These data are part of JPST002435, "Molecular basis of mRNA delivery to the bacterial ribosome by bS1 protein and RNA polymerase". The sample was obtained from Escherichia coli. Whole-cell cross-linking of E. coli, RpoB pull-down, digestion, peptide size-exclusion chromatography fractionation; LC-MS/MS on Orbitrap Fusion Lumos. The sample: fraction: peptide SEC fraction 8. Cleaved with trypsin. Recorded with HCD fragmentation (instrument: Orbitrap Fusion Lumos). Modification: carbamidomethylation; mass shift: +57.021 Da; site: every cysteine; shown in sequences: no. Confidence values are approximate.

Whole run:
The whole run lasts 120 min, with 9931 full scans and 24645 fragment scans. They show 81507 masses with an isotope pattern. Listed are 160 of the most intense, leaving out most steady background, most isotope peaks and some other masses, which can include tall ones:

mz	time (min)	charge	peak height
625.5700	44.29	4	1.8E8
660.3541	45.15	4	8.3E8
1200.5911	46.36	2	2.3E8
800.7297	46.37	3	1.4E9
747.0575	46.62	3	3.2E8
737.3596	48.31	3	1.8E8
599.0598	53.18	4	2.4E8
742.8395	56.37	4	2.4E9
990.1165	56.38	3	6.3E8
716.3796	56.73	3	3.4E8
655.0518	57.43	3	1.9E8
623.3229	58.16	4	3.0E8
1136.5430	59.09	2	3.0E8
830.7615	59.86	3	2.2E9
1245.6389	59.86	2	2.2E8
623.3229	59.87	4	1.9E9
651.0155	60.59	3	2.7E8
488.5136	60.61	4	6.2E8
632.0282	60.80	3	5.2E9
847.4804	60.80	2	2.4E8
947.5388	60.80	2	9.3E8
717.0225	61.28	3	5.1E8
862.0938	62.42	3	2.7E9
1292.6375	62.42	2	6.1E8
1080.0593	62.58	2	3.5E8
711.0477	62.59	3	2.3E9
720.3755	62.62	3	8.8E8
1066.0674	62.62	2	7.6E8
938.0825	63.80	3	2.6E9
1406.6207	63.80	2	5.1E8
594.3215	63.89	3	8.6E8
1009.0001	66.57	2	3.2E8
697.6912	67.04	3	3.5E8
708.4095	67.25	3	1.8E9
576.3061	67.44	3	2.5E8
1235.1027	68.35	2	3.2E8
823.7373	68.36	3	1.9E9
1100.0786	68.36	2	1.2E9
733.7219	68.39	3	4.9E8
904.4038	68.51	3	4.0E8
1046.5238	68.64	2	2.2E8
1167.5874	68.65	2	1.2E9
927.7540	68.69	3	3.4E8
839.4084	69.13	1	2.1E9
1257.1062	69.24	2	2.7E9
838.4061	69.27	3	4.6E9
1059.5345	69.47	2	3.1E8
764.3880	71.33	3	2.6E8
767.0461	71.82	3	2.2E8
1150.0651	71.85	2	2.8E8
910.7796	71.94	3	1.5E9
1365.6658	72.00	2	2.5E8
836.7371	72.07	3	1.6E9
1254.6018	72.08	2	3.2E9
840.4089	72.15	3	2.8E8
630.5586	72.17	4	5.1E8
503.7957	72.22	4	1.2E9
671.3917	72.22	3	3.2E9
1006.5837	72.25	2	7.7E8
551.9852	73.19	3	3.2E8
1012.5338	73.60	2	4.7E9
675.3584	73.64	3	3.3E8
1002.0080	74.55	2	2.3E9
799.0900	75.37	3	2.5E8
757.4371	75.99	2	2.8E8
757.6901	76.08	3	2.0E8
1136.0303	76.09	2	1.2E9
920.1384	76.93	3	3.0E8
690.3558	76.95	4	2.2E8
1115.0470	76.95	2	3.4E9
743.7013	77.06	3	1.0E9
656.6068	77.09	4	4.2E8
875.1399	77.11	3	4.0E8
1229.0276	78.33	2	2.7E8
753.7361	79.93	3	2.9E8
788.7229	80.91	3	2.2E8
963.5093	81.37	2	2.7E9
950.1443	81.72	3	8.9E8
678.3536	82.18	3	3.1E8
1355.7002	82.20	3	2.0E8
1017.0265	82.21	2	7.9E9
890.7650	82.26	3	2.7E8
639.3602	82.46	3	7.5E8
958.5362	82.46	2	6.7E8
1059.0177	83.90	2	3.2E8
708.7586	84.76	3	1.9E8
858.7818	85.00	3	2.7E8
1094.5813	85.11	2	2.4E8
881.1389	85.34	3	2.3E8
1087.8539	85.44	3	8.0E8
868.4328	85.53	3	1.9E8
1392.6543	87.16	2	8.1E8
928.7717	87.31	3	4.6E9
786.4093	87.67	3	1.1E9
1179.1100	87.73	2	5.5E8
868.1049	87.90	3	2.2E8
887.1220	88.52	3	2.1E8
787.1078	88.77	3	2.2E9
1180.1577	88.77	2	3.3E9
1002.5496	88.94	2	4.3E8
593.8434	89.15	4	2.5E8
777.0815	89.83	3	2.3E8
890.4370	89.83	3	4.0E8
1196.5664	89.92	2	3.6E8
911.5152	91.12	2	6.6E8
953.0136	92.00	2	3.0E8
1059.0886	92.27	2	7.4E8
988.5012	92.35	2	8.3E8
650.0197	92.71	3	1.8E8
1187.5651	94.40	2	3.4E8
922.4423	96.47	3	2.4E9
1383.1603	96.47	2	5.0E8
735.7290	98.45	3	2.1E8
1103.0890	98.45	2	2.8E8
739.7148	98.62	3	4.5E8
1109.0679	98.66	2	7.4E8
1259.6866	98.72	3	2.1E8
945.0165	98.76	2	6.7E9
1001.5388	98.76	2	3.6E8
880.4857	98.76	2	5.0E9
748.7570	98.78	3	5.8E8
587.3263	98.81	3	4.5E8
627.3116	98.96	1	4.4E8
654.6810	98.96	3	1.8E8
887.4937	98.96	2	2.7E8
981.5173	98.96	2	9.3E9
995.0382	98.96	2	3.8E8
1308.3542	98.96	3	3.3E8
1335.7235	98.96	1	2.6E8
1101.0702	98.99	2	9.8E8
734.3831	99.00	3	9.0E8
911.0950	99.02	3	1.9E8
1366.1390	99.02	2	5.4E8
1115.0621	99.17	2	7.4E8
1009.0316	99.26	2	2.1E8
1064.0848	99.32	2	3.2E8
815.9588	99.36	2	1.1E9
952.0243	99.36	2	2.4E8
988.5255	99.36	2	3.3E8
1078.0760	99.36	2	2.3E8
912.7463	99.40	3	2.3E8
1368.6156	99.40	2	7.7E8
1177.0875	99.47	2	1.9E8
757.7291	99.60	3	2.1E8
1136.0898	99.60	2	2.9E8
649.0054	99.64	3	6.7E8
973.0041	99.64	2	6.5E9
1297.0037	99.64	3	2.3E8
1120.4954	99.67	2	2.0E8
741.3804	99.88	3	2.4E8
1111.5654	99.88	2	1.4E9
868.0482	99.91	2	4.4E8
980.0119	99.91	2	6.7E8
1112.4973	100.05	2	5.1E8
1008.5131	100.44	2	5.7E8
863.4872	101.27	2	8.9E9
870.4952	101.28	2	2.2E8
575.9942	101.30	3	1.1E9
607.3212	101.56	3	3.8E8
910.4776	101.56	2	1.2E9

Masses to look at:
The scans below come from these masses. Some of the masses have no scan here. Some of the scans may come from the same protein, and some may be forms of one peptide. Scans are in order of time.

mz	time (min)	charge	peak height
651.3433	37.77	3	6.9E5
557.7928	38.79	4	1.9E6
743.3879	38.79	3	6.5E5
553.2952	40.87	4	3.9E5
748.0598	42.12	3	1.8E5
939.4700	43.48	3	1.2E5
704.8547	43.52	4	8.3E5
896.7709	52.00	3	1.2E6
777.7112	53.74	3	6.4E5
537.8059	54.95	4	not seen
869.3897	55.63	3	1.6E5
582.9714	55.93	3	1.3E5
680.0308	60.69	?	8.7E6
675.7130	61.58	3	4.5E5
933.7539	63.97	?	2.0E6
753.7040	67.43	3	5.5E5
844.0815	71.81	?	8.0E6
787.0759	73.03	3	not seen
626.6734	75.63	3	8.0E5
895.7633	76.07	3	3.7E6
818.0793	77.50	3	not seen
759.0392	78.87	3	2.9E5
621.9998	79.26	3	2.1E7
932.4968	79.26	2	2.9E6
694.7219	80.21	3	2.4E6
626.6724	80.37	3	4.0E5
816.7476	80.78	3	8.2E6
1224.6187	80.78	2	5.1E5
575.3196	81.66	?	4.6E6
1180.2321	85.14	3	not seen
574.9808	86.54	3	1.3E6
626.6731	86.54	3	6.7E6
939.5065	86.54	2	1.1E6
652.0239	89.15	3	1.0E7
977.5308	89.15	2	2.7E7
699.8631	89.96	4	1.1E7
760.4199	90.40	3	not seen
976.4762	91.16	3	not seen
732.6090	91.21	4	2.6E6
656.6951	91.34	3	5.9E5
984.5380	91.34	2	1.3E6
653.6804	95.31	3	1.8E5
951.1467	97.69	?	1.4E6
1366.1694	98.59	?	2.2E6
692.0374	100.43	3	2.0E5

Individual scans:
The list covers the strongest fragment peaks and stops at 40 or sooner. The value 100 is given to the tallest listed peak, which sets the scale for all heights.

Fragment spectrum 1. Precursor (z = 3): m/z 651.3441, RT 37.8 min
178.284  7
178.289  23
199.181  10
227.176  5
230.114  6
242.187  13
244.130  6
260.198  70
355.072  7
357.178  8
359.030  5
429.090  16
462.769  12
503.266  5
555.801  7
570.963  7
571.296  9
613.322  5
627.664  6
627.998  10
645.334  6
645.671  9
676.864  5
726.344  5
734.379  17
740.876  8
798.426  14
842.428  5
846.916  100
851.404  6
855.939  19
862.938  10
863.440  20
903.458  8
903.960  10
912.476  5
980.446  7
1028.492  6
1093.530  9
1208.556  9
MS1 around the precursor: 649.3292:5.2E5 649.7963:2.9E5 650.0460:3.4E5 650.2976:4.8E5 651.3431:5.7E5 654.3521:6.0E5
Candidate sequences: {"AGIDKDIEGEARPQPDIK": "confident"}
Source protein: Energy-dependent translational throttle protein EttA (ettA, P0A9W4)
Interpreted peaks:
ion	m/z
y2-H2O	242.187
internal DK	244.130
y2	260.198
b4	357.178
y8++	462.769
y10++	555.801
y15+++	570.963
y15+++ 13C	571.296
y17+++	627.664
y17+++ 13C	627.998
parent-H2O+++	645.334
parent-NH3+++	645.671
y12++	676.864
y13++	734.379
b14++	740.876
y14++	798.426
b8	842.428
b16++	846.916
y15++	855.939
b17++	903.458
y16-NH3++	903.960
y16++	912.476
b10	1028.492

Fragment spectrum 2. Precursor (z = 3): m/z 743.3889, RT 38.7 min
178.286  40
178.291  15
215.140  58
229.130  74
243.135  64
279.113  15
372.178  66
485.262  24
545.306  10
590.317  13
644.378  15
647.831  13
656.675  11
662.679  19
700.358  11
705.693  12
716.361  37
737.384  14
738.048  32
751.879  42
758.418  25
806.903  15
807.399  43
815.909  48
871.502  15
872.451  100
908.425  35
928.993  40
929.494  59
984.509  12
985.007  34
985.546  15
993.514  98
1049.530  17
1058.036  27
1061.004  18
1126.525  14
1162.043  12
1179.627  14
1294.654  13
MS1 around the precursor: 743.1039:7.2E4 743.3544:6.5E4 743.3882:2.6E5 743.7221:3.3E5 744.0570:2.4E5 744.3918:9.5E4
Candidate sequences: {"LEEIIQAHDGHNLNVQLER": "confident"}
Source protein: Energy-dependent translational throttle protein EttA (ettA, P0A9W4)
Interpreted peaks:
ion	m/z
a2	215.140
b2	243.135
b3	372.178
b4	485.262
y4	545.306
y10++	590.317
y5	644.378
y11++	647.831
y17+++	662.679
y18+++	705.693
y12++	716.361
parent-H2O+++	737.384
y13++	751.879
y6	758.418
y14-H2O++	806.903
y14-NH3++	807.399
y14++	815.909
y7	871.502
y15++	872.451
y16++	928.993
y16++ 13C	929.494
y17-H2O++	984.509
y17-NH3++	985.007
y8	985.546
y17++	993.514
b9	1049.530
y18++	1058.036
y10	1179.627
y11	1294.654

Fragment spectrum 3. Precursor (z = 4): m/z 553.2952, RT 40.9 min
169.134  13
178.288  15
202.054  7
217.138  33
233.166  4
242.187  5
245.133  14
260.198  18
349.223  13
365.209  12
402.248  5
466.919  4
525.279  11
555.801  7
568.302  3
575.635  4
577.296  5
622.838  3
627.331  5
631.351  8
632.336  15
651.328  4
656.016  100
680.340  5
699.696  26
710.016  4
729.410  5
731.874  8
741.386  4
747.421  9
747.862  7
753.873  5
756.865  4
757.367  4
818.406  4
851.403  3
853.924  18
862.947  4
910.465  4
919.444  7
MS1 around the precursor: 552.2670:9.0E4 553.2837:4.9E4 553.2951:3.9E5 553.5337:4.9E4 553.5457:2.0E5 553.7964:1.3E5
Candidate sequences: {"IMAGIDKDIE[Methyl]GEARPQPDIK": "doubtful"}
Source protein: Energy-dependent translational throttle protein EttA (ettA, P0A9W4), if the peptide is right
Interpreted peaks:
ion	m/z
a2	217.138
y2-H2O	242.187
b2	245.133
y2	260.198
y10++	555.801
y15+++	575.635
y11++	627.331
y17+++	632.336
y18+++	656.016
y19+++	699.696
y13++	741.386
y15++	862.947

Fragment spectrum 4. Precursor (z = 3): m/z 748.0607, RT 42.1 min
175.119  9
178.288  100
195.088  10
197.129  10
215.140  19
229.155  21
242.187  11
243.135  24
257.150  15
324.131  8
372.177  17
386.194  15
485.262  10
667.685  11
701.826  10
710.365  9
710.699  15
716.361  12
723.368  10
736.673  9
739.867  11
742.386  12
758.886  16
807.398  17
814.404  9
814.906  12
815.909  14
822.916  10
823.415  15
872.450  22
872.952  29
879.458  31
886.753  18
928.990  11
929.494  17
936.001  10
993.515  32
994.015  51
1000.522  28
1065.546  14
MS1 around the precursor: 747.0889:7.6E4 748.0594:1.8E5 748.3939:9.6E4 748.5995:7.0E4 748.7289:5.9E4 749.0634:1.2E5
Candidate sequences: {"LEEIIQAHDGHNLNVQLE[Methyl]R": "doubtful", "LEEIIQAHD[Methyl]GHNLNVQLER": "doubtful"}
Source protein: Energy-dependent translational throttle protein EttA (ettA, P0A9W4), if the peptide is right
Interpreted peaks under the best match:
ion	m/z
y1	175.119
a2	215.140
b2	243.135
internal AHD	324.131
b3	372.177
b4	485.262
y18+++	710.365
y18+++ 13C	710.699
y12++	723.368
parent-NH3+++	742.386
y13++	758.886
y14-NH3++	814.404
y14-NH3++ 13C	814.906
y14++	822.916
y14++ 13C	823.415
y15++	879.458
y16++	936.001
y17++	1000.522

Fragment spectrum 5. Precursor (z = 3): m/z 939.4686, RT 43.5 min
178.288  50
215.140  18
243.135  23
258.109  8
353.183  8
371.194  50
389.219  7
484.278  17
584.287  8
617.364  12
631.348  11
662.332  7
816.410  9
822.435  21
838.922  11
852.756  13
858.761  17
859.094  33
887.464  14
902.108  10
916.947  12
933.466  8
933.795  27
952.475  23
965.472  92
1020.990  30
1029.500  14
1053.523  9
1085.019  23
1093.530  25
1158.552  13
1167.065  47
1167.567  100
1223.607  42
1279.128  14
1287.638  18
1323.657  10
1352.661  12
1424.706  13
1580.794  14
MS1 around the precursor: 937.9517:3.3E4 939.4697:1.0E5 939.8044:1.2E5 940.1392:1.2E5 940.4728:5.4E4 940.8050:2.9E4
Candidate sequences: {"IEQLFQQPHDGVTGVNTGYDDLNKK": "confident"}
Source protein: Replicative DNA helicase DnaB (dnaB, Q8X5V3)
Interpreted peaks:
ion	m/z
a2	215.140
b2	243.135
internal EQ	258.109
b3-H2O	353.183
b3	371.194
internal QLF	389.219
b4	484.278
y10++	584.287
y5	617.364
b5	631.348
y12++	662.332
b15-H2O++	816.410
y23+++	858.761
y23+++ 13C	859.094
b7	887.464
y17++	916.947
parent-H2O+++	933.466
parent-NH3+++	933.795
y8	952.475
y18++	965.472
y19-NH3++	1020.990
y19++	1029.500
y9	1053.523
y20-NH3++	1085.019
y20++	1093.530
y21-NH3++	1158.552
y21++	1167.065
y10	1167.567
y22++	1223.607
y23-NH3++	1279.128
y23++	1287.638
y12	1323.657
y13	1424.706
y15	1580.794

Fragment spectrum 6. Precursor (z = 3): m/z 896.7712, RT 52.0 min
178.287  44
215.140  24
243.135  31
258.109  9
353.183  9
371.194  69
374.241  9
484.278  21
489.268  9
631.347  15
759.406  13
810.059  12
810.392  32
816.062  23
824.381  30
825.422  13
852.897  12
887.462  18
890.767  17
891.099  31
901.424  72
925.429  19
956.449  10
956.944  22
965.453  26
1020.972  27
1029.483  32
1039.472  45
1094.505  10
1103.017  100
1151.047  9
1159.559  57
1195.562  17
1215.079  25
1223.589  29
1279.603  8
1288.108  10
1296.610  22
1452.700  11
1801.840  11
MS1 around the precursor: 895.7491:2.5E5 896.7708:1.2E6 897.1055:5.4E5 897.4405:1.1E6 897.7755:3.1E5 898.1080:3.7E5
Against scan 5, the neutral mass is about 128.09 Da lighter. Shared peaks include scan 5's b2, b3, b4, b5 and b7. Moved by the same mass: scan 5's y5 to 489.268 (y4 here), y8 to 824.381 (y7 here), y9 to 925.429 (y8 here), y10 to 1039.472 (y9 here), y12 to 1195.562 (y11 here).
Candidate sequences: {"IEQLFQQPHDGVTGVNTGYDDLNK": "confident"}
Source protein: Replicative DNA helicase DnaB (dnaB, Q8X5V3)
Interpreted peaks:
ion	m/z
a2	215.140
b2	243.135
internal EQ	258.109
b3-H2O	353.183
b3	371.194
y3	374.241
b4	484.278
y4	489.268
b5	631.347
b6	759.406
y22+++	816.062
y7	824.381
b15++	825.422
y16++	852.897
b7	887.462
parent-H2O+++	890.767
parent-NH3+++	891.099
y17++	901.424
y8	925.429
y18-H2O++	956.449
y18-NH3++	956.944
y18++	965.453
y19-NH3++	1020.972
y19++	1029.483
y9	1039.472
y20-NH3++	1094.505
y20++	1103.017
y21-NH3++	1151.047
y21++	1159.559
y11	1195.562
y22-NH3++	1215.079
y22++	1223.589
y23++	1288.108
y12	1296.610
y14	1452.700
y17	1801.840

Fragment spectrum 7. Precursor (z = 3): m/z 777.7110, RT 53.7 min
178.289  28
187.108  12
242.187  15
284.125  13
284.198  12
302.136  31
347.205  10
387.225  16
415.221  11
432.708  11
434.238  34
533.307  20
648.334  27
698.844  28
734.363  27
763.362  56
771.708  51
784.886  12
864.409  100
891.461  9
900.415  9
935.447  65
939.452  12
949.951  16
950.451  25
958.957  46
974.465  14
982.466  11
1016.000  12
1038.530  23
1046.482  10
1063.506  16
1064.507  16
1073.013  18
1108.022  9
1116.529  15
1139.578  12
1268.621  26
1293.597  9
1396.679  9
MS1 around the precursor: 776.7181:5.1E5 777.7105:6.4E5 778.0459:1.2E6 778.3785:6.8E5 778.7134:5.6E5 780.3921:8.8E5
Candidate sequences: {"VSDLPEHLFTEQATDDVSATR": "confident"}
Source protein: PTS-dependent dihydroxyacetone kinase operon regulatory protein (dhaR, P76016)
Interpreted peaks:
ion	m/z
b2	187.108
b3-H2O	284.125
b3	302.136
y3	347.205
a4	387.225
b4	415.221
y8++	432.708
y4	434.238
y5	533.307
y6	648.334
b12++	698.844
b13++	734.363
y7	763.362
parent-H2O+++	771.708
b14++	784.886
y8	864.409
b8	891.461
y9	935.447
y17-H2O++	949.951
y17-NH3++	950.451
y17++	958.957
b9	1038.530
y10-NH3	1046.482
y10	1063.506
y19-NH3++	1064.507
y19++	1073.013
y20-NH3++	1108.022
y20++	1116.529
b10	1139.578
b11	1268.621
y12	1293.597
b12	1396.679

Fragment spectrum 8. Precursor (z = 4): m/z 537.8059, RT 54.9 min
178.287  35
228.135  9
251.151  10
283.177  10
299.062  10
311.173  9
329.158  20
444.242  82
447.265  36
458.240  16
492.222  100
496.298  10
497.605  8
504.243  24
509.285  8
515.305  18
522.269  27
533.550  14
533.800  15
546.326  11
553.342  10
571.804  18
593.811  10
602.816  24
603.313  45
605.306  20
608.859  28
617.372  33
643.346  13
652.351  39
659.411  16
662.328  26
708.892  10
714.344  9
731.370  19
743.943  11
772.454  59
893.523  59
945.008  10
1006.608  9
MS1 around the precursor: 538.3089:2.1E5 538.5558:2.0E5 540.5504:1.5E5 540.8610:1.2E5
Candidate sequences: {"RGDYLGAT[Dehydrated]VQVIPHITNAIK": "fairly confident"}
Source protein: CTP synthase (pyrG, P0A7E7)
Interpreted peaks:
ion	m/z
internal VQ	228.135
internal HI	251.151
internal T[Dehydrated]VQ	311.173
b3	329.158
y8++	447.265
b9++	458.240
b4	492.222
y14+++	496.298
y15+++	515.305
b10++	522.269
parent-NH3++++	533.550
parent-NH3++++ 13C	533.800
y5	546.326
y10++	553.342
b11++	571.804
b5	605.306
y11-NH3++	608.859
y11++	617.372
y6	659.411
b6	662.328
y14++	743.943
y15++	772.454
y8	893.523
b18++	945.008
y9	1006.608

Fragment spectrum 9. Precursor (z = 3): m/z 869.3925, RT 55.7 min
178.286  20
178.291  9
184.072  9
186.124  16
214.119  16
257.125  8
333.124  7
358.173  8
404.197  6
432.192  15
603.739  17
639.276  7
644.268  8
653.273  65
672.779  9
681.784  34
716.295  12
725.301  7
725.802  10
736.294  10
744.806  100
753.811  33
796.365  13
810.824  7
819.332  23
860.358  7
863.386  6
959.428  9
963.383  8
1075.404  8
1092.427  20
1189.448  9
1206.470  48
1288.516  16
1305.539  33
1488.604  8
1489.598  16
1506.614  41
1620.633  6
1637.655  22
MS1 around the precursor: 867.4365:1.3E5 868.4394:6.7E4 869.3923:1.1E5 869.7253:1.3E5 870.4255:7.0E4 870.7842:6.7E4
Candidate sequences: {"EVQVSHEVDFMTASSYGSGMSTTR": "tentative"}
Source protein: Hypoxanthine phosphoribosyltransferase (hpt, P0A9M2), if the peptide is right
Interpreted peaks:
ion	m/z
y8	796.365
parent-H2O+++	863.386
y9	959.428

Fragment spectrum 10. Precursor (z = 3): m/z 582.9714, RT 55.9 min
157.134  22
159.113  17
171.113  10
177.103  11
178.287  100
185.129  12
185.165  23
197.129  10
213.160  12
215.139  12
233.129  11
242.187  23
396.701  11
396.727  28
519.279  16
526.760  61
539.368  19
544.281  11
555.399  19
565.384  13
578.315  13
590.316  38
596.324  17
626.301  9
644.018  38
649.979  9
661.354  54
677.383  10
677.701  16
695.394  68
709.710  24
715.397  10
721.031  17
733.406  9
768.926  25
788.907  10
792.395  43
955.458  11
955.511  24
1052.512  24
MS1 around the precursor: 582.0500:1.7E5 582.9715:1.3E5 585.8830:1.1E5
Candidate sequences: {"MHLTLVPYMAASGEVK": "fairly confident"}
Source protein: CTP synthase (pyrG, P0A7E7)
Interpreted peaks:
ion	m/z
internal LV-CO	185.165
internal VP	197.129
internal LV	213.160
internal LT	215.139
y8++	396.701
b7++	396.727
y5	519.279
y10++	526.760
b5-H2O	578.315
y6	590.316
b5	596.324
y7	661.354
b6-H2O	677.383
b6	695.394
y8	792.395
y9	955.458
b8	955.511
y10	1052.512

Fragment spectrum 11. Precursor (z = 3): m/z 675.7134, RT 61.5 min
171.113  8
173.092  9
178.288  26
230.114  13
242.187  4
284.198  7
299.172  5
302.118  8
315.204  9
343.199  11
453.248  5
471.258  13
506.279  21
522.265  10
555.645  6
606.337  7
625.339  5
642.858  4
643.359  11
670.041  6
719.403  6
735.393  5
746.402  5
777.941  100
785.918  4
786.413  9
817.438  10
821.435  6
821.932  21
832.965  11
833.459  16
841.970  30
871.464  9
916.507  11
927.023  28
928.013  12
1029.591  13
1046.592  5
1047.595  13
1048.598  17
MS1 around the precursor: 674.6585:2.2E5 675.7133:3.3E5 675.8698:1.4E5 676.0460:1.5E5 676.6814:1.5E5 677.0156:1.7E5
Candidate sequences: {"TAGLQPSDLIIVAARPSMGK": "fairly confident"}
Source protein: Replicative DNA helicase DnaB (dnaB, Q8X5V3)
Interpreted peaks:
ion	m/z
internal GL	171.113
b2	173.092
b3	230.114
internal IVA	284.198
internal GLQ	299.172
a4	315.204
b4	343.199
b5-H2O	453.248
b5	471.258
parent-NH3+++	670.041
y7	746.402
y15++	777.941
y8	817.438
y16-H2O++	832.965
y16-NH3++	833.459
y16++	841.970
y9	916.507
y18++	927.023
y10	1029.591

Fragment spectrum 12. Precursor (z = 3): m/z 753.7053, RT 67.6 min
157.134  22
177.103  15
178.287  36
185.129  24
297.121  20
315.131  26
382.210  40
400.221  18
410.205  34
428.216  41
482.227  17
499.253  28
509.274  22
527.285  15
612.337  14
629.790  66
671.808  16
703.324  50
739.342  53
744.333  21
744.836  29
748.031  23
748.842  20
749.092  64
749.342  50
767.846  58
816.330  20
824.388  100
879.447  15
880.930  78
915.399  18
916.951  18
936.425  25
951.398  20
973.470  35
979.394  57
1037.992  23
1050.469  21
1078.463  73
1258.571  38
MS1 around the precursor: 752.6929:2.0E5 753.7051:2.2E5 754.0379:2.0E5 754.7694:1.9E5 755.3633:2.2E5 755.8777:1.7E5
Candidate sequences: {"ALENALLEFPGCAM[Oxidation]VISHDR": "fairly confident"}
Source protein: Energy-dependent translational throttle protein EttA (ettA, P0A9W4)
Interpreted peaks:
ion	m/z
a2	157.134
b2	185.129
internal ENA-H2O	297.121
internal ENA	315.131
a4	400.221
b4-H2O	410.205
b4	428.216
b5-NH3	482.227
b5	499.253
b6	612.337
y11++	629.790
y12++	703.324
parent-NH3+++	748.031
y13++	767.846
y14++	824.388
y15++	880.930
y17++	973.470
y18++	1037.992
y11	1258.571

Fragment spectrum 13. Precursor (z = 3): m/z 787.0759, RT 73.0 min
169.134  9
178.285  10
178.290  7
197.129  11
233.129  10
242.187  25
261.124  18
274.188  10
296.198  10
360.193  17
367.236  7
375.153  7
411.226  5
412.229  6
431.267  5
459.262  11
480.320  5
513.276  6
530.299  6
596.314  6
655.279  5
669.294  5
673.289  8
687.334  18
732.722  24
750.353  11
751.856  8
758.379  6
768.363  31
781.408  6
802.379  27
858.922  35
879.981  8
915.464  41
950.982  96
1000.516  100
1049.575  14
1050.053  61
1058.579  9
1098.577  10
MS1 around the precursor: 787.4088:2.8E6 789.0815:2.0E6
Candidate sequences: {"YPVVALITEWRDENGNVEVR": "confident"}
Source protein: CTP synthase (pyrG, P0A7E7)
Interpreted peaks:
ion	m/z
internal PV-CO	169.134
internal PV	197.129
a2	233.129
b2	261.124
y2	274.188
internal PVV	296.198
b3	360.193
internal PVVA	367.236
a4	431.267
b4	459.262
internal PVVAL	480.320
b5	530.299
y11++	687.334
y19+++	732.722
y12++	751.856
parent-NH3+++	781.408
y13++	802.379
y14++	858.922
y15++	915.464
y16++	950.982
y17++	1000.516
y18++	1050.053
y19++	1098.577

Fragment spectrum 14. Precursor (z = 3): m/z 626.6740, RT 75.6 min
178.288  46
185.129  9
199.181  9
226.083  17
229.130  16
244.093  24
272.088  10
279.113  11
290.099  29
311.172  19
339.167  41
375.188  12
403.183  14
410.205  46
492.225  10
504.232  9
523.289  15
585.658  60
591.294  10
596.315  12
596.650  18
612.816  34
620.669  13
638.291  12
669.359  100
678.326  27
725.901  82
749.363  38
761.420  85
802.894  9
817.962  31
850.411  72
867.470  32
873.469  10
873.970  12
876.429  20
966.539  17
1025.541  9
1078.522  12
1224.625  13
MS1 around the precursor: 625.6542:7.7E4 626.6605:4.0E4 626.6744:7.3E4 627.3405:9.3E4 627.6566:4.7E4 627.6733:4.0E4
Candidate sequences: no confident match

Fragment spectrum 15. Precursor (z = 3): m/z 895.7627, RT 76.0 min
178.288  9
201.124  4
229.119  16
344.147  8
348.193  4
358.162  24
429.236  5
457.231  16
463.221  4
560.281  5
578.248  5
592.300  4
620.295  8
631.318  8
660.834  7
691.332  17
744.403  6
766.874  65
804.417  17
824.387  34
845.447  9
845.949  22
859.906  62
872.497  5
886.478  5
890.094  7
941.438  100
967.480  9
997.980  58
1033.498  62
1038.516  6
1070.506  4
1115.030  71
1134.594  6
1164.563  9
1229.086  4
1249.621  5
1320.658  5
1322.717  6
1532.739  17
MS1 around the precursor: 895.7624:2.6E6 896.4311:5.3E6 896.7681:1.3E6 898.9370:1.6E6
Candidate sequences: {"LDEVYALYADPDADFDKLAAEQGR": "confident"}
Source protein: Energy-dependent translational throttle protein EttA (ettA, P0A9W4)
Interpreted peaks:
ion	m/z
a2	201.124
b2	229.119
internal DEV	344.147
internal YAL	348.193
b3	358.162
a4	429.236
b4	457.231
internal EVYA	463.221
y5	560.281
a5	592.300
b5	620.295
y6	631.318
y12++	660.834
b6	691.332
y7	744.403
y14++	766.874
b7	804.417
y15++	824.387
y16++	859.906
y8	872.497
parent-NH3+++	890.094
y17++	941.438
b8	967.480
y18++	997.980
y19++	1033.498
b9	1038.516
y20++	1115.030
y10	1134.594
y21++	1164.563
y22++	1229.086
y11	1249.621
y12	1320.658
y14	1532.739

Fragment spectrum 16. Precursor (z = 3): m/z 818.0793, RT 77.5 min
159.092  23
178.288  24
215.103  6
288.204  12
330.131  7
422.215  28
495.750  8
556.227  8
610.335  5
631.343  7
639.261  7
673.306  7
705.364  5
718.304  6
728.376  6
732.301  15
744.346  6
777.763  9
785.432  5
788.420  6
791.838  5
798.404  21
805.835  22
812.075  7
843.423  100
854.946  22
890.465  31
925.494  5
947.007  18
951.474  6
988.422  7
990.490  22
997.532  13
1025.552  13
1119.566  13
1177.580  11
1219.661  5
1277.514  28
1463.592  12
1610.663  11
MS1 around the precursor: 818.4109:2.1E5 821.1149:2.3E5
Candidate sequences: {"VDDETLALW[Trp->Kynurenin]DAPVHTPALNWGK": "doubtful"}
Source protein: PEP-dependent dihydroxyacetone kinase, dihydroxyacetone-binding subunit DhaK (dhaK, P76015), if the peptide is right
Interpreted peaks:
ion	m/z
immonium W	159.092
b2	215.103
b3	330.131
y11++	610.335
b6	673.306
b7	744.346
y7	785.432
y14++	798.404
parent-H2O+++	812.075
y15++	854.946
y16++	890.465
y17++	947.007
y18++	997.532
y20++	1119.566
y11	1219.661

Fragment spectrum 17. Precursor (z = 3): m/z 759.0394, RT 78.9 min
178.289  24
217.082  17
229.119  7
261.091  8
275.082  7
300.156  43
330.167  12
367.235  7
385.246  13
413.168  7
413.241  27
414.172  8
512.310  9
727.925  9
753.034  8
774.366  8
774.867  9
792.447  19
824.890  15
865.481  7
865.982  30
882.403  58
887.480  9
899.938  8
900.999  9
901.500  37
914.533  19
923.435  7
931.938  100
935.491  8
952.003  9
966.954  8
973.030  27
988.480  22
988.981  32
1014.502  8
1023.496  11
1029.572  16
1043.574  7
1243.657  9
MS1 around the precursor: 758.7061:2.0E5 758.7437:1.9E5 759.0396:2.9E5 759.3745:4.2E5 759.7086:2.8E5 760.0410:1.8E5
Candidate sequences: {"ADLIVDTSEMSVHELAEM[Oxidation]LR": "fairly confident"}
Source protein: RNase adapter protein RapZ (rapZ, P0A896)
Interpreted peaks:
ion	m/z
internal DT	217.082
internal DL	229.119
internal EM	261.091
b3	300.156
a4	385.246
b4	413.241
b5	512.310
parent-H2O+++	753.034
y13++	774.366
y13++ 13C	774.867
y14++	824.890
y15++	882.403
y16-CH4SO++	899.938
y16++	931.938
y17++	988.480
y17++ 13C	988.981
y8	1014.502

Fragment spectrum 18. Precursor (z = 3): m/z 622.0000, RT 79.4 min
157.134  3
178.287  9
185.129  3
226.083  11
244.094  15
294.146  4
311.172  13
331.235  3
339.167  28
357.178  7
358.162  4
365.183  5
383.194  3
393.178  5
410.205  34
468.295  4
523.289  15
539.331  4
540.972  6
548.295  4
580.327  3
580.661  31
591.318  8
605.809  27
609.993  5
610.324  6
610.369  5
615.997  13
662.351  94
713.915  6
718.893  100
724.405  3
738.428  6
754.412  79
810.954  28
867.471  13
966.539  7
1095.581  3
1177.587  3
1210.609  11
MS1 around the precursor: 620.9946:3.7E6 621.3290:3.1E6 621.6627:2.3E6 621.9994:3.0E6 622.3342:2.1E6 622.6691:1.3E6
Candidate sequences: {"ENLALLDEVEQAAHALK": "confident"}
Source protein: UPF0231 protein YacL (yacL, P0A8E6)
Interpreted peaks:
ion	m/z
internal LA-CO	157.134
internal LA	185.129
b2-H2O	226.083
b2	244.094
y3	331.235
b3-H2O	339.167
b3	357.178
internal LDE	358.162
b4-H2O	410.205
y4	468.295
b5-H2O	523.289
y5	539.331
y15+++	540.972
y10++	548.295
y11++	605.809
y6	610.369
parent-H2O+++	615.997
y12++	662.351
y13++	718.893
y7	738.428
y14++	754.412
y15++	810.954
y8	867.471
y9	966.539
y10	1095.581
y11	1210.609

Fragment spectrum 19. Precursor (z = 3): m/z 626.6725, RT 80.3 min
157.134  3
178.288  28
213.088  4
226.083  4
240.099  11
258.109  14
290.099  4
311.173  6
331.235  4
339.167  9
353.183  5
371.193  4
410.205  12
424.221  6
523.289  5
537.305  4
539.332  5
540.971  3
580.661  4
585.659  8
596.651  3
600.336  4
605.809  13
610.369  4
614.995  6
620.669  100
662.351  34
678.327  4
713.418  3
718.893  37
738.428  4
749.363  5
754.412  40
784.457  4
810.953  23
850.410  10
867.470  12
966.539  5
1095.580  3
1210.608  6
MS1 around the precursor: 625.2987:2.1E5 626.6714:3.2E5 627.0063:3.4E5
Relative to scan 18, the neutral mass is about 14.02 Da heavier. Shared peaks include scan 18's y10, y11, y11++, y12++, y13++, y14++, y15++ and y15+++. Shifted by that mass: scan 18's b2 to 258.109, b3 to 371.193.
Candidate sequences: {"E[Methyl]NLALLDEVEQAAHALK": "fairly confident"}
Source protein: UPF0231 protein YacL (yacL, P0A8E6)
Interpreted peaks:
ion	m/z
b2-H2O	240.099
b2	258.109
y3	331.235
b3-H2O	353.183
b3	371.193
b4-H2O	424.221
b5-H2O	537.305
y5	539.332
y15+++	540.971
y11++	605.809
y6	610.369
parent-H2O+++	620.669
y12++	662.351
y13++	718.893
y7	738.428
y14++	754.412
y15++	810.953
y8	867.470
y9	966.539
y10	1095.580
y11	1210.608

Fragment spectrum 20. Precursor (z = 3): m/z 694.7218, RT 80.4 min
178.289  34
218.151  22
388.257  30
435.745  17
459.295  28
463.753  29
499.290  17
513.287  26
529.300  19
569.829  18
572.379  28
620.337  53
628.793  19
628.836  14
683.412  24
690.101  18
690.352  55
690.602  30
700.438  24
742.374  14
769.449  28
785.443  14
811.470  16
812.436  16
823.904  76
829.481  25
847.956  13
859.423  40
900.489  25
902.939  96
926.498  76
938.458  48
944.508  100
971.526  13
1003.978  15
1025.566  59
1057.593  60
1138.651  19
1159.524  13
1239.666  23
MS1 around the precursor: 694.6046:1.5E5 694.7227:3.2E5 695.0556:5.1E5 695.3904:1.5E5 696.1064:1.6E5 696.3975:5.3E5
Candidate sequences: {"KLINDVQDVLDEQLAGLAK": "confident"}
Source protein: PEP-dependent dihydroxyacetone kinase, dihydroxyacetone-binding subunit DhaK (dhaK, P76015)
Interpreted peaks:
ion	m/z
y2	218.151
y4	388.257
y5	459.295
b8++	463.753
b9++	513.287
y10++	529.300
b10++	569.829
y6	572.379
b6	683.412
y7	700.438
b7	811.470
b14++	812.436
y8	829.481
b15++	847.956
b8	926.498
y9	944.508
b9	1025.566
y10	1057.593
b10	1138.651

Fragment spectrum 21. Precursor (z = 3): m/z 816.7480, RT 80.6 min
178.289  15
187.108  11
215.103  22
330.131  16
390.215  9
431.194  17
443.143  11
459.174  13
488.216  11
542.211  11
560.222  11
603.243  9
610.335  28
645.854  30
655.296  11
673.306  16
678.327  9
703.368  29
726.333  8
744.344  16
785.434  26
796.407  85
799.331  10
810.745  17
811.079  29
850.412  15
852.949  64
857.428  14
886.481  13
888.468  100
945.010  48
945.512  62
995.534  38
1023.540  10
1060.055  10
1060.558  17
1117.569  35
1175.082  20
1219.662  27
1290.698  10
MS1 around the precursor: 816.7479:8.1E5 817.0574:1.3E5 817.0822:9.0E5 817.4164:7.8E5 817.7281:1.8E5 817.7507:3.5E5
Candidate sequences: {"VDDETLALWDAPVHTPALNWGK": "confident"}
Source protein: PEP-dependent dihydroxyacetone kinase, dihydroxyacetone-binding subunit DhaK (dhaK, P76015)
Interpreted peaks:
ion	m/z
a2	187.108
b2	215.103
b3	330.131
y3	390.215
b4	459.174
b5-H2O	542.211
b5	560.222
y11++	610.335
y12++	645.854
b6-H2O	655.296
b6	673.306
y13++	703.368
b7-H2O	726.333
b7	744.344
y7	785.434
y14++	796.407
parent-H2O+++	810.745
parent-NH3+++	811.079
y15++	852.949
b8	857.428
y8	886.481
y16++	888.468
y17++	945.010
y17++ 13C	945.512
y18++	995.534
y9	1023.540
y19++	1060.055
y19++ 13C	1060.558
y20++	1117.569
y21++	1175.082
y11	1219.662
y12	1290.698

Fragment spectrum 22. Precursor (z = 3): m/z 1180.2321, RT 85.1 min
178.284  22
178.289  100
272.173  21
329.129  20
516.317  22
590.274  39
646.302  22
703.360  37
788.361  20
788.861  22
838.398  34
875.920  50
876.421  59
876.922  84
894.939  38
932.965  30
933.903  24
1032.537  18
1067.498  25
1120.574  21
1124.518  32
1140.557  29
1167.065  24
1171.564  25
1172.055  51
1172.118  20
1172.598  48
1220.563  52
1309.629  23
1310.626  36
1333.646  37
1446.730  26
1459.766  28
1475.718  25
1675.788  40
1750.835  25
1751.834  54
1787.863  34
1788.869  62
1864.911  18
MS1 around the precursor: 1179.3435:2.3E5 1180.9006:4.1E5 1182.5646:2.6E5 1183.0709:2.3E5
Candidate sequences: {"VN[Deamidated]LIGEHTDYNDGFVLPCAIDYQTVISCAPR": "doubtful", "VNLIGEHTDYN[Deamidated]DGFVLPCAIDYQTVISCAPR": "doubtful", "VNLIGEHTDYNDGFVLPCAIDYQ[Deamidated]TVISCAPR": "doubtful"}
Source protein: Galactokinase (galK, P0A6T4), if the peptide is right
Interpreted peaks under the best match:
ion	m/z
y2	272.173
internal PCA	329.129
y5	590.274
y11-H2O++	646.302
y6	703.360
b14++	788.861
b15++	838.398
y15++	875.920
y15++ 13C	876.421
y15++ 13C2	876.922
b16++	894.939
y11	1309.629
y11 13C	1310.626
y13-H2O	1475.718
b15	1675.788
y15	1750.835
b16	1788.869

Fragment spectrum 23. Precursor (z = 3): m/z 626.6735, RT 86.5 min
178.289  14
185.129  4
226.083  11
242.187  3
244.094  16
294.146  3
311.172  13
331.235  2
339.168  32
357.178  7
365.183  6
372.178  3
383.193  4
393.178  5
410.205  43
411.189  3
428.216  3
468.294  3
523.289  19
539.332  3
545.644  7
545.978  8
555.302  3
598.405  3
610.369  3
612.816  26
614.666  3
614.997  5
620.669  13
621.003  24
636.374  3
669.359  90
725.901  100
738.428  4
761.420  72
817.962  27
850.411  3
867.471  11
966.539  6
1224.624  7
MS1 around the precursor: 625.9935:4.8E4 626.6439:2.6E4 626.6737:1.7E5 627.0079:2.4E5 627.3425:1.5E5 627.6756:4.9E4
Same precursor as scan 19, but 6 min later. A modification may sit on another residue here, which would move the fragments between the two sites. Shared peaks include that scan's y3, y5, y6, y7, y8 and y9.
Candidate sequences: {"ENLALLDE[Methyl]VEQAAHALK": "fairly confident"}
Source protein: UPF0231 protein YacL (yacL, P0A8E6)
Interpreted peaks:
ion	m/z
internal LA	185.129
b2-H2O	226.083
y2-H2O	242.187
b2	244.094
y3	331.235
b3-H2O	339.168
b3	357.178
internal LDE[Methyl]	372.178
b4-H2O	410.205
b4-NH3	411.189
b4	428.216
y4	468.294
b5-H2O	523.289
y5	539.332
y15+++	545.644
y15+++ 13C	545.978
y10++	555.302
y6	610.369
y11++	612.816
parent-H2O+++	620.669
parent-NH3+++	621.003
b6-H2O	636.374
y12++	669.359
y13++	725.901
y7	738.428
y14++	761.420
y15++	817.962
y8	867.471
y9	966.539
y11	1224.624

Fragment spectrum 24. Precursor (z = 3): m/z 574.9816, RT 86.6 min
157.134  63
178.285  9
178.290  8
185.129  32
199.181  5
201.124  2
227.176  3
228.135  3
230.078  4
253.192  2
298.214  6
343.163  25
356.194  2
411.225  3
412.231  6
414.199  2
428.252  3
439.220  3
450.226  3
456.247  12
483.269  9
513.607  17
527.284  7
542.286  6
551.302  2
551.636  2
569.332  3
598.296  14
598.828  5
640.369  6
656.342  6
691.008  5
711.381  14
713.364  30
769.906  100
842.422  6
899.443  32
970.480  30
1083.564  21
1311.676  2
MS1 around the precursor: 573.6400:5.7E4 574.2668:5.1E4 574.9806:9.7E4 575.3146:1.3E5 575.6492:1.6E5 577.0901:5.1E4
Candidate sequences: {"AIINDILAGMLDAGHAK": "confident"}
Source protein: UDP-N-acetylmuramoyl-L-alanyl-D-glutamate--2,6-diaminopimelate ligase (murE, P22188)
Interpreted peaks:
ion	m/z
a2	157.134
b2	185.129
internal II-CO	199.181
y2-NH3	201.124
internal II	227.176
internal IN	228.135
internal ND	230.078
b3	298.214
internal IND	343.163
y7++	356.194
y4	412.231
y9++	450.226
internal IIND	456.247
y5	483.269
y15+++	513.607
b5	527.284
y11++	542.286
y16+++	551.302
y16+++ 13C	551.636
y6	598.296
y12++	598.828
b6	640.369
y13++	656.342
y7	711.381
y14++	713.364
y15++	769.906
y8	842.422
y9	899.443
y10	970.480
y11	1083.564

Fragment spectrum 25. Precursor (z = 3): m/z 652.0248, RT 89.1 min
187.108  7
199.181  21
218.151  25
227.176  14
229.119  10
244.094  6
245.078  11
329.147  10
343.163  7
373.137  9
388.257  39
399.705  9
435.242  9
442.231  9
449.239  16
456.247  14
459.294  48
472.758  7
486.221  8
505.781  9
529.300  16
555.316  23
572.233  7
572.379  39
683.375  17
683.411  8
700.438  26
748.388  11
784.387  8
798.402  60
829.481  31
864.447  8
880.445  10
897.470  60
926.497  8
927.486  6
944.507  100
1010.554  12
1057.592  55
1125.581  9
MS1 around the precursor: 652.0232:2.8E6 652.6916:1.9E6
Relative to scan 20, the neutral mass is about 128.09 Da lighter. Shared peaks include that scan's y4, y5, y6, y7, y8, y9, y10 and y10++. Moved by the same mass: scan 20's b6 to 555.316 (b5 here), b7 to 683.375 (b6 here), b8 to 798.402 (b7 here), b9 to 897.470 (b8 here), b10 to 1010.554 (b9 here).
Candidate sequences: {"LINDVQDVLDEQLAGLAK": "confident"}
Source protein: PEP-dependent dihydroxyacetone kinase, dihydroxyacetone-binding subunit DhaK (dhaK, P76015)
Interpreted peaks:
ion	m/z
a2	199.181
y2	218.151
b2	227.176
internal LD	229.119
internal QD	244.094
internal DE	245.078
internal NDV	329.147
internal IND	343.163
internal DEQ	373.137
y4	388.257
internal INDV	442.231
b4	456.247
y5	459.294
y9++	472.758
internal LDEQ	486.221
y10++	529.300
b5	555.316
y6	572.379
b6	683.375
y7-NH3	683.411
y7	700.438
b7	798.402
y8	829.481
y16++	864.447
b8-NH3	880.445
b8	897.470
y9-H2O	926.497
y9-NH3	927.486
y9	944.507
b9	1010.554
y10	1057.592
b10	1125.581

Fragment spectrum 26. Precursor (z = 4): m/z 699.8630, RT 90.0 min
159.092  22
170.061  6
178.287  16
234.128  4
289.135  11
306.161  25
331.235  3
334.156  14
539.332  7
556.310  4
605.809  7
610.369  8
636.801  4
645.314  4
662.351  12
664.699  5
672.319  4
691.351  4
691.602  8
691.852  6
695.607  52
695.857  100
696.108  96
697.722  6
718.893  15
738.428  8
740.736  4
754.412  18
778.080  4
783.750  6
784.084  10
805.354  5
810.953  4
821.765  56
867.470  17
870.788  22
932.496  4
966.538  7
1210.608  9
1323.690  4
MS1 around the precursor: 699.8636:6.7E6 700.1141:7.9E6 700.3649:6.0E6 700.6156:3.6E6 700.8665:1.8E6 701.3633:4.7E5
Relative to scan 18, this peptide measures about 932.44 Da heavier. Shared peaks include that scan's y8, y9, y11, y11++, y12++, y13++, y14++ and y15++.
Candidate sequences: {"WFNEEVKENLALLDEVEQAAHALK": "confident"}
Source protein: UPF0231 protein YacL (yacL, P0A8E6)
Interpreted peaks:
ion	m/z
immonium W	159.092
a2	306.161
y3	331.235
b2	334.156
y5	539.332
y11++	605.809
y6	610.369
b10-NH3++	636.801
b10++	645.314
y12++	662.351
y18+++	664.699
b11-NH3++	672.319
parent-NH3++++	695.607
parent-NH3++++ 13C	695.857
parent-NH3++++ 13C2	696.108
y19+++	697.722
y13++	718.893
y7	738.428
y20+++	740.736
y14++	754.412
y21+++	783.750
y21+++ 13C	784.084
b6	805.354
y15++	810.953
y22+++	821.765
y8	867.470
y23+++	870.788
y17++	932.496
y9	966.538
y11	1210.608
y12	1323.690

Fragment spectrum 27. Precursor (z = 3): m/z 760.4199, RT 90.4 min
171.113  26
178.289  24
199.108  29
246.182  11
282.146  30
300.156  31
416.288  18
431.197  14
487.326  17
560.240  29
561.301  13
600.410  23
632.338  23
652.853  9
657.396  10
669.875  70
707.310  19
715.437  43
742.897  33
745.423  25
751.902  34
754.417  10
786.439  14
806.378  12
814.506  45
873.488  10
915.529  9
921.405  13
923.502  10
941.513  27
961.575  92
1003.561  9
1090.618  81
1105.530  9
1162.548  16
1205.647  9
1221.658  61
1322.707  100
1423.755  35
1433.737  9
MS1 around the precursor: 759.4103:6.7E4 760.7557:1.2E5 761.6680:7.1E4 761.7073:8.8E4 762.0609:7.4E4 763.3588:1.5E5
Candidate sequences: {"LADWLQTLPPQTGIIAVTDAR": "fairly confident"}
Source protein: Xylose operon regulatory protein (xylR, P0ACI5)
Interpreted peaks:
ion	m/z
b3-H2O	282.146
b3	300.156
y5	561.301
y6	632.338
y13++	669.875
y7	745.423
parent-H2O+++	754.417
y9	915.529
b8-H2O	923.502
b8	941.513

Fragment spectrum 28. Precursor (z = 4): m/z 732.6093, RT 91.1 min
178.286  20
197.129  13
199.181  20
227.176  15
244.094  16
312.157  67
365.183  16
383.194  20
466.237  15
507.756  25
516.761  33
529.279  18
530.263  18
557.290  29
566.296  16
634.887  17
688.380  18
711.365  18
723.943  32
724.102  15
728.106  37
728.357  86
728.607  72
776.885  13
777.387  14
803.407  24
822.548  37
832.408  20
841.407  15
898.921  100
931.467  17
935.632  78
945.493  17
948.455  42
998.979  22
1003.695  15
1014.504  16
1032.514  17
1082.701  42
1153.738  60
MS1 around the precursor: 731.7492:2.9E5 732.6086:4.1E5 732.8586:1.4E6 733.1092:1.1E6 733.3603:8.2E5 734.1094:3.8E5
Candidate sequences: {"RPFSSLDQTVDEMFDTLLVNGSYHR": "fairly confident"}
Source protein: PEP-dependent dihydroxyacetone kinase, dihydroxyacetone-binding subunit DhaK (dhaK, P76015)
Interpreted peaks:
ion	m/z
internal LL-CO	199.181
internal LL	227.176
internal DQ	244.094
b8++	466.237
b9-H2O++	507.756
b9++	516.761
b5-H2O	557.290
b10++	566.296
b6	688.380
y12++	711.365
parent-H2O++++	728.106
parent-NH3++++	728.357
parent-NH3++++ 13C	728.607
y13++	776.885
y13++ 13C	777.387
b7	803.407
y7	832.408
y14++	841.407
y15++	898.921
b8	931.467
y8	945.493
y16++	948.455
y17++	998.979
b9-H2O	1014.504
b9	1032.514

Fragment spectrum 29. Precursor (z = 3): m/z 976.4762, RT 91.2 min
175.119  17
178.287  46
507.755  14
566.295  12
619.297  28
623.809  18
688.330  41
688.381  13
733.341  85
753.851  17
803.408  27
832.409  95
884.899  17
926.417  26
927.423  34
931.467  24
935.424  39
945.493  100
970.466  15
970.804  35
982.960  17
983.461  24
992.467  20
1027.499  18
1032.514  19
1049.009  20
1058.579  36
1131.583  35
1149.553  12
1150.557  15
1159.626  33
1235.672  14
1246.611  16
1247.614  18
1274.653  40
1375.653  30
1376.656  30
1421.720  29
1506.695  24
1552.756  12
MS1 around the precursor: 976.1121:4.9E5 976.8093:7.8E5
Same neutral mass as scan 28, at another charge and at about the same time. The peaks in common include that scan's b6, b7, b8, b9, b10++, y7 and y8.
Candidate sequences: {"RPFSSLDQTVDEMFDTLLVNGSYHR": "confident"}
Source protein: PEP-dependent dihydroxyacetone kinase, dihydroxyacetone-binding subunit DhaK (dhaK, P76015)
Interpreted peaks:
ion	m/z
y1	175.119
b9-H2O++	507.755
b10++	566.295
y5	619.297
b11++	623.809
b12++	688.330
b6	688.381
y6	733.341
b13++	753.851
b7	803.408
y7	832.409
b15++	884.899
b16-H2O++	926.417
b8	931.467
b16++	935.424
y8	945.493
parent-H2O+++	970.466
parent-NH3+++	970.804
b17-H2O++	982.960
b17-NH3++	983.461
b9	1032.514
y9	1058.579
b10	1131.583
y10	1159.626
b11	1246.611
b11 13C	1247.614
y11	1274.653
b12	1375.653
b12 13C	1376.656
y12	1421.720
b13	1506.695
y13	1552.756

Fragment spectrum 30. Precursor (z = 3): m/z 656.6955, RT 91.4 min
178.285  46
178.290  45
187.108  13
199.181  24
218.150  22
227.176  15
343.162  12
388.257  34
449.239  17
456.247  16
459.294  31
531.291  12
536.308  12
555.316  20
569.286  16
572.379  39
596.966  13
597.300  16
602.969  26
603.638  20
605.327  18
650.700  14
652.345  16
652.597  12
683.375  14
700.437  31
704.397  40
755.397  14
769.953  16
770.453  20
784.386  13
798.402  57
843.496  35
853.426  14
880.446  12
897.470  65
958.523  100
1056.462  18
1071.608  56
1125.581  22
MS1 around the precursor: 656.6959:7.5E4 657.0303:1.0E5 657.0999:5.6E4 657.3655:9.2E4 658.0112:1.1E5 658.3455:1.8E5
Relative to scan 25, the neutral mass is about 14.01 Da heavier. The peaks in common include scan 25's b7, b8, b10, y2, y4, y5, y6 and y7. Moved by the same mass, divided by the ion's charge: that scan's y8 to 843.496, y9 to 958.523, y10 to 1071.608, y10++ to 536.308.
Candidate sequences: {"LINDVQDVLDE[Methyl]QLAGLAK": "fairly confident"}
Source protein: PEP-dependent dihydroxyacetone kinase, dihydroxyacetone-binding subunit DhaK (dhaK, P76015)
Interpreted peaks:
ion	m/z
a2	199.181
y2	218.150
b2	227.176
internal IND	343.162
y4	388.257
b4	456.247
y5	459.294
y10++	536.308
b5	555.316
y6	572.379
b6	683.375
y7	700.437
b7	798.402
y8	843.496
b8-NH3	880.446
b8	897.470
y9	958.523
y10	1071.608
b10	1125.581

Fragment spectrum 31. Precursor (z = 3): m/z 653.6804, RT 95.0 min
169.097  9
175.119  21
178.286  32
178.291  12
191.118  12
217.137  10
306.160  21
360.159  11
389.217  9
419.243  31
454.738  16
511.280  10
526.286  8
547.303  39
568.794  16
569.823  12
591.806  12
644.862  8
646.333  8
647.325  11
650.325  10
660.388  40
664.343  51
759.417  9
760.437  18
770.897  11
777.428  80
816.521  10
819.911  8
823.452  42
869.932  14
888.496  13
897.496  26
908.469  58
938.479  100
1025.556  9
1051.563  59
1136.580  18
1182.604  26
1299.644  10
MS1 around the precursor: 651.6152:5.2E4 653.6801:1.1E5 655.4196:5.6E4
Candidate sequences: {"EHGGIGLIMIDYLQLMR": "confident"}
Source protein: Replicative DNA helicase DnaB (dnaB, Q8X5V3)
Interpreted peaks:
ion	m/z
y1	175.119
y2	306.160
internal MID	360.159
b8++	389.217
y3	419.243
b9++	454.738
b10++	511.280
y8++	526.286
y4	547.303
b11++	568.794
y9++	591.806
b7-H2O	646.333
b12++	650.325
y5	660.388
b7	664.343
b8-H2O	759.417
b14++	770.897
b8	777.428
y6	823.452
b9	908.469
y7	938.479
y8	1051.563
b11	1136.580
y9	1182.604
b12	1299.644

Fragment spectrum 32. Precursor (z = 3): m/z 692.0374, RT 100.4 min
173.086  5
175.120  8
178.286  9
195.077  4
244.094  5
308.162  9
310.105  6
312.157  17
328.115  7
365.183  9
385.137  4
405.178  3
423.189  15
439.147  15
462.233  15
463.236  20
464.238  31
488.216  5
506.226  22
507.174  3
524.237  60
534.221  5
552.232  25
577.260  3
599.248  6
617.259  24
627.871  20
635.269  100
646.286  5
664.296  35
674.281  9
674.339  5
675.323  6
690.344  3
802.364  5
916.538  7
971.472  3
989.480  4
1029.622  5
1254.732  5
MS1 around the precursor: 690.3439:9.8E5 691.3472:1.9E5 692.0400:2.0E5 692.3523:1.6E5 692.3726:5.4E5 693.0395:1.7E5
Candidate sequences: {"DDFEITVPQIDTLVEIVK": "tentative"}
Source protein: Galactokinase (galK, P0A6T4), if the peptide is right
Interpreted peaks:
ion	m/z
b4	507.174
y11++	627.871
b7-H2O	802.364
y8	916.538
y9	1029.622
y11	1254.732

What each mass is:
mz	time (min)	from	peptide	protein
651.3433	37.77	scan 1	AGIDKDIEGEARPQPDIK	ettA
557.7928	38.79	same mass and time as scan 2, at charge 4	LEEIIQAHDGHNLNVQLER	ettA
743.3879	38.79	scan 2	LEEIIQAHDGHNLNVQLER	ettA
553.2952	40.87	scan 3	IMAGIDKDIE[Methyl]GEARPQPDIK (only a guess)	ettA, if the peptide is right
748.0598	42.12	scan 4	LEEIIQAHDGHNLNVQLE[Methyl]R (only a guess)	ettA, if the peptide is right
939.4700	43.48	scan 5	IEQLFQQPHDGVTGVNTGYDDLNKK	dnaB
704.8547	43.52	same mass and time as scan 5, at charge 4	IEQLFQQPHDGVTGVNTGYDDLNKK	dnaB
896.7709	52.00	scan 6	IEQLFQQPHDGVTGVNTGYDDLNK	dnaB
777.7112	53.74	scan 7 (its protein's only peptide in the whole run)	VSDLPEHLFTEQATDDVSATR	dhaR (rests on one peptide)
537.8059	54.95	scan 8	RGDYLGAT[Dehydrated]VQVIPHITNAIK	pyrG
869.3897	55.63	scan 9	EVQVSHEVDFMTASSYGSGMSTTR (uncertain)	hpt, if the peptide is right
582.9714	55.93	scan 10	MHLTLVPYMAASGEVK	pyrG
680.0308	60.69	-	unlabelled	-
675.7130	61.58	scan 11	TAGLQPSDLIIVAARPSMGK	dnaB
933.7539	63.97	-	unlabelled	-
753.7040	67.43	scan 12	ALENALLEFPGCAM[Oxidation]VISHDR	ettA
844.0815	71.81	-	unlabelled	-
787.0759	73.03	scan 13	YPVVALITEWRDENGNVEVR	pyrG
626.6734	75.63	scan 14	unlabelled	-
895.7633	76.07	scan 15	LDEVYALYADPDADFDKLAAEQGR	ettA
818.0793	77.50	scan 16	VDDETLALW[Trp->Kynurenin]DAPVHTPALNWGK (only a guess)	dhaK, if the peptide is right
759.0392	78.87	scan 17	ADLIVDTSEMSVHELAEM[Oxidation]LR	rapZ
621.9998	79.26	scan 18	ENLALLDEVEQAAHALK	yacL
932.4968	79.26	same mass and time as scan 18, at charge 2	ENLALLDEVEQAAHALK	yacL
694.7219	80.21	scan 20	KLINDVQDVLDEQLAGLAK	dhaK
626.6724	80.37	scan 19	E[Methyl]NLALLDEVEQAAHALK	yacL
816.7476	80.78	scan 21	VDDETLALWDAPVHTPALNWGK	dhaK
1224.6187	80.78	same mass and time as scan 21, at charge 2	VDDETLALWDAPVHTPALNWGK	dhaK
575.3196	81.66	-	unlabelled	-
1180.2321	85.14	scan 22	VN[Deamidated]LIGEHTDYNDGFVLPCAIDYQTVISCAPR (only a guess)	galK, if the peptide is right
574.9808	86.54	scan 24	AIINDILAGMLDAGHAK	murE
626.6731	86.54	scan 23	ENLALLDE[Methyl]VEQAAHALK	yacL
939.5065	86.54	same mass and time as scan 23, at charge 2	ENLALLDE[Methyl]VEQAAHALK	yacL
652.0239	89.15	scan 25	LINDVQDVLDEQLAGLAK	dhaK
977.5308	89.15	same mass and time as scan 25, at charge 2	LINDVQDVLDEQLAGLAK	dhaK
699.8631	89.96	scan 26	WFNEEVKENLALLDEVEQAAHALK	yacL
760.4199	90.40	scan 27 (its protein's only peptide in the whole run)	LADWLQTLPPQTGIIAVTDAR	xylR (rests on one peptide)
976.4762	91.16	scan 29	RPFSSLDQTVDEMFDTLLVNGSYHR	dhaK
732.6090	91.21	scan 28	RPFSSLDQTVDEMFDTLLVNGSYHR	dhaK
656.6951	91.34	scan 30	LINDVQDVLDE[Methyl]QLAGLAK	dhaK
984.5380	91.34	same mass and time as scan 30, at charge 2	LINDVQDVLDE[Methyl]QLAGLAK	dhaK
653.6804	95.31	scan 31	EHGGIGLIMIDYLQLMR	dnaB
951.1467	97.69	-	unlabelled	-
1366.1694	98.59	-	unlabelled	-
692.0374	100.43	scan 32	DDFEITVPQIDTLVEIVK (uncertain)	galK, if the peptide is right

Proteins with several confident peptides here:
- Scans 1, 2, 12 and 15: 4 peptides of Energy-dependent translational throttle protein EttA (ettA, P0A9W4). These scans cover residues 53-70, 104-146 and 482-501 of its 555 residues. Scans 3 and 4 may belong here too.
- Scans 5, 6, 11 and 31: 4 peptides of Replicative DNA helicase DnaB (dnaB, Q8X5V3). These scans cover residues 193-237 and 333-349 of its 471 residues.
- Scans 8, 10 and 13: 3 peptides of CTP synthase (pyrG, P0A7E7). These scans cover residues 105-124, 172-187 and 410-429 of its 545 residues.
- Scans 18, 19, 23 and 26: 2 peptides of UPF0231 protein YacL (yacL, P0A8E6). These scans cover residues 27-50 of its 120 residues.
- Scans 20, 21, 25, 28, 29 and 30: 4 peptides of PEP-dependent dihydroxyacetone kinase, dihydroxyacetone-binding subunit DhaK (dhaK, P76015). These scans cover residues 3-21, 226-250 and 335-356 of its 356 residues. Scan 16 may belong here too.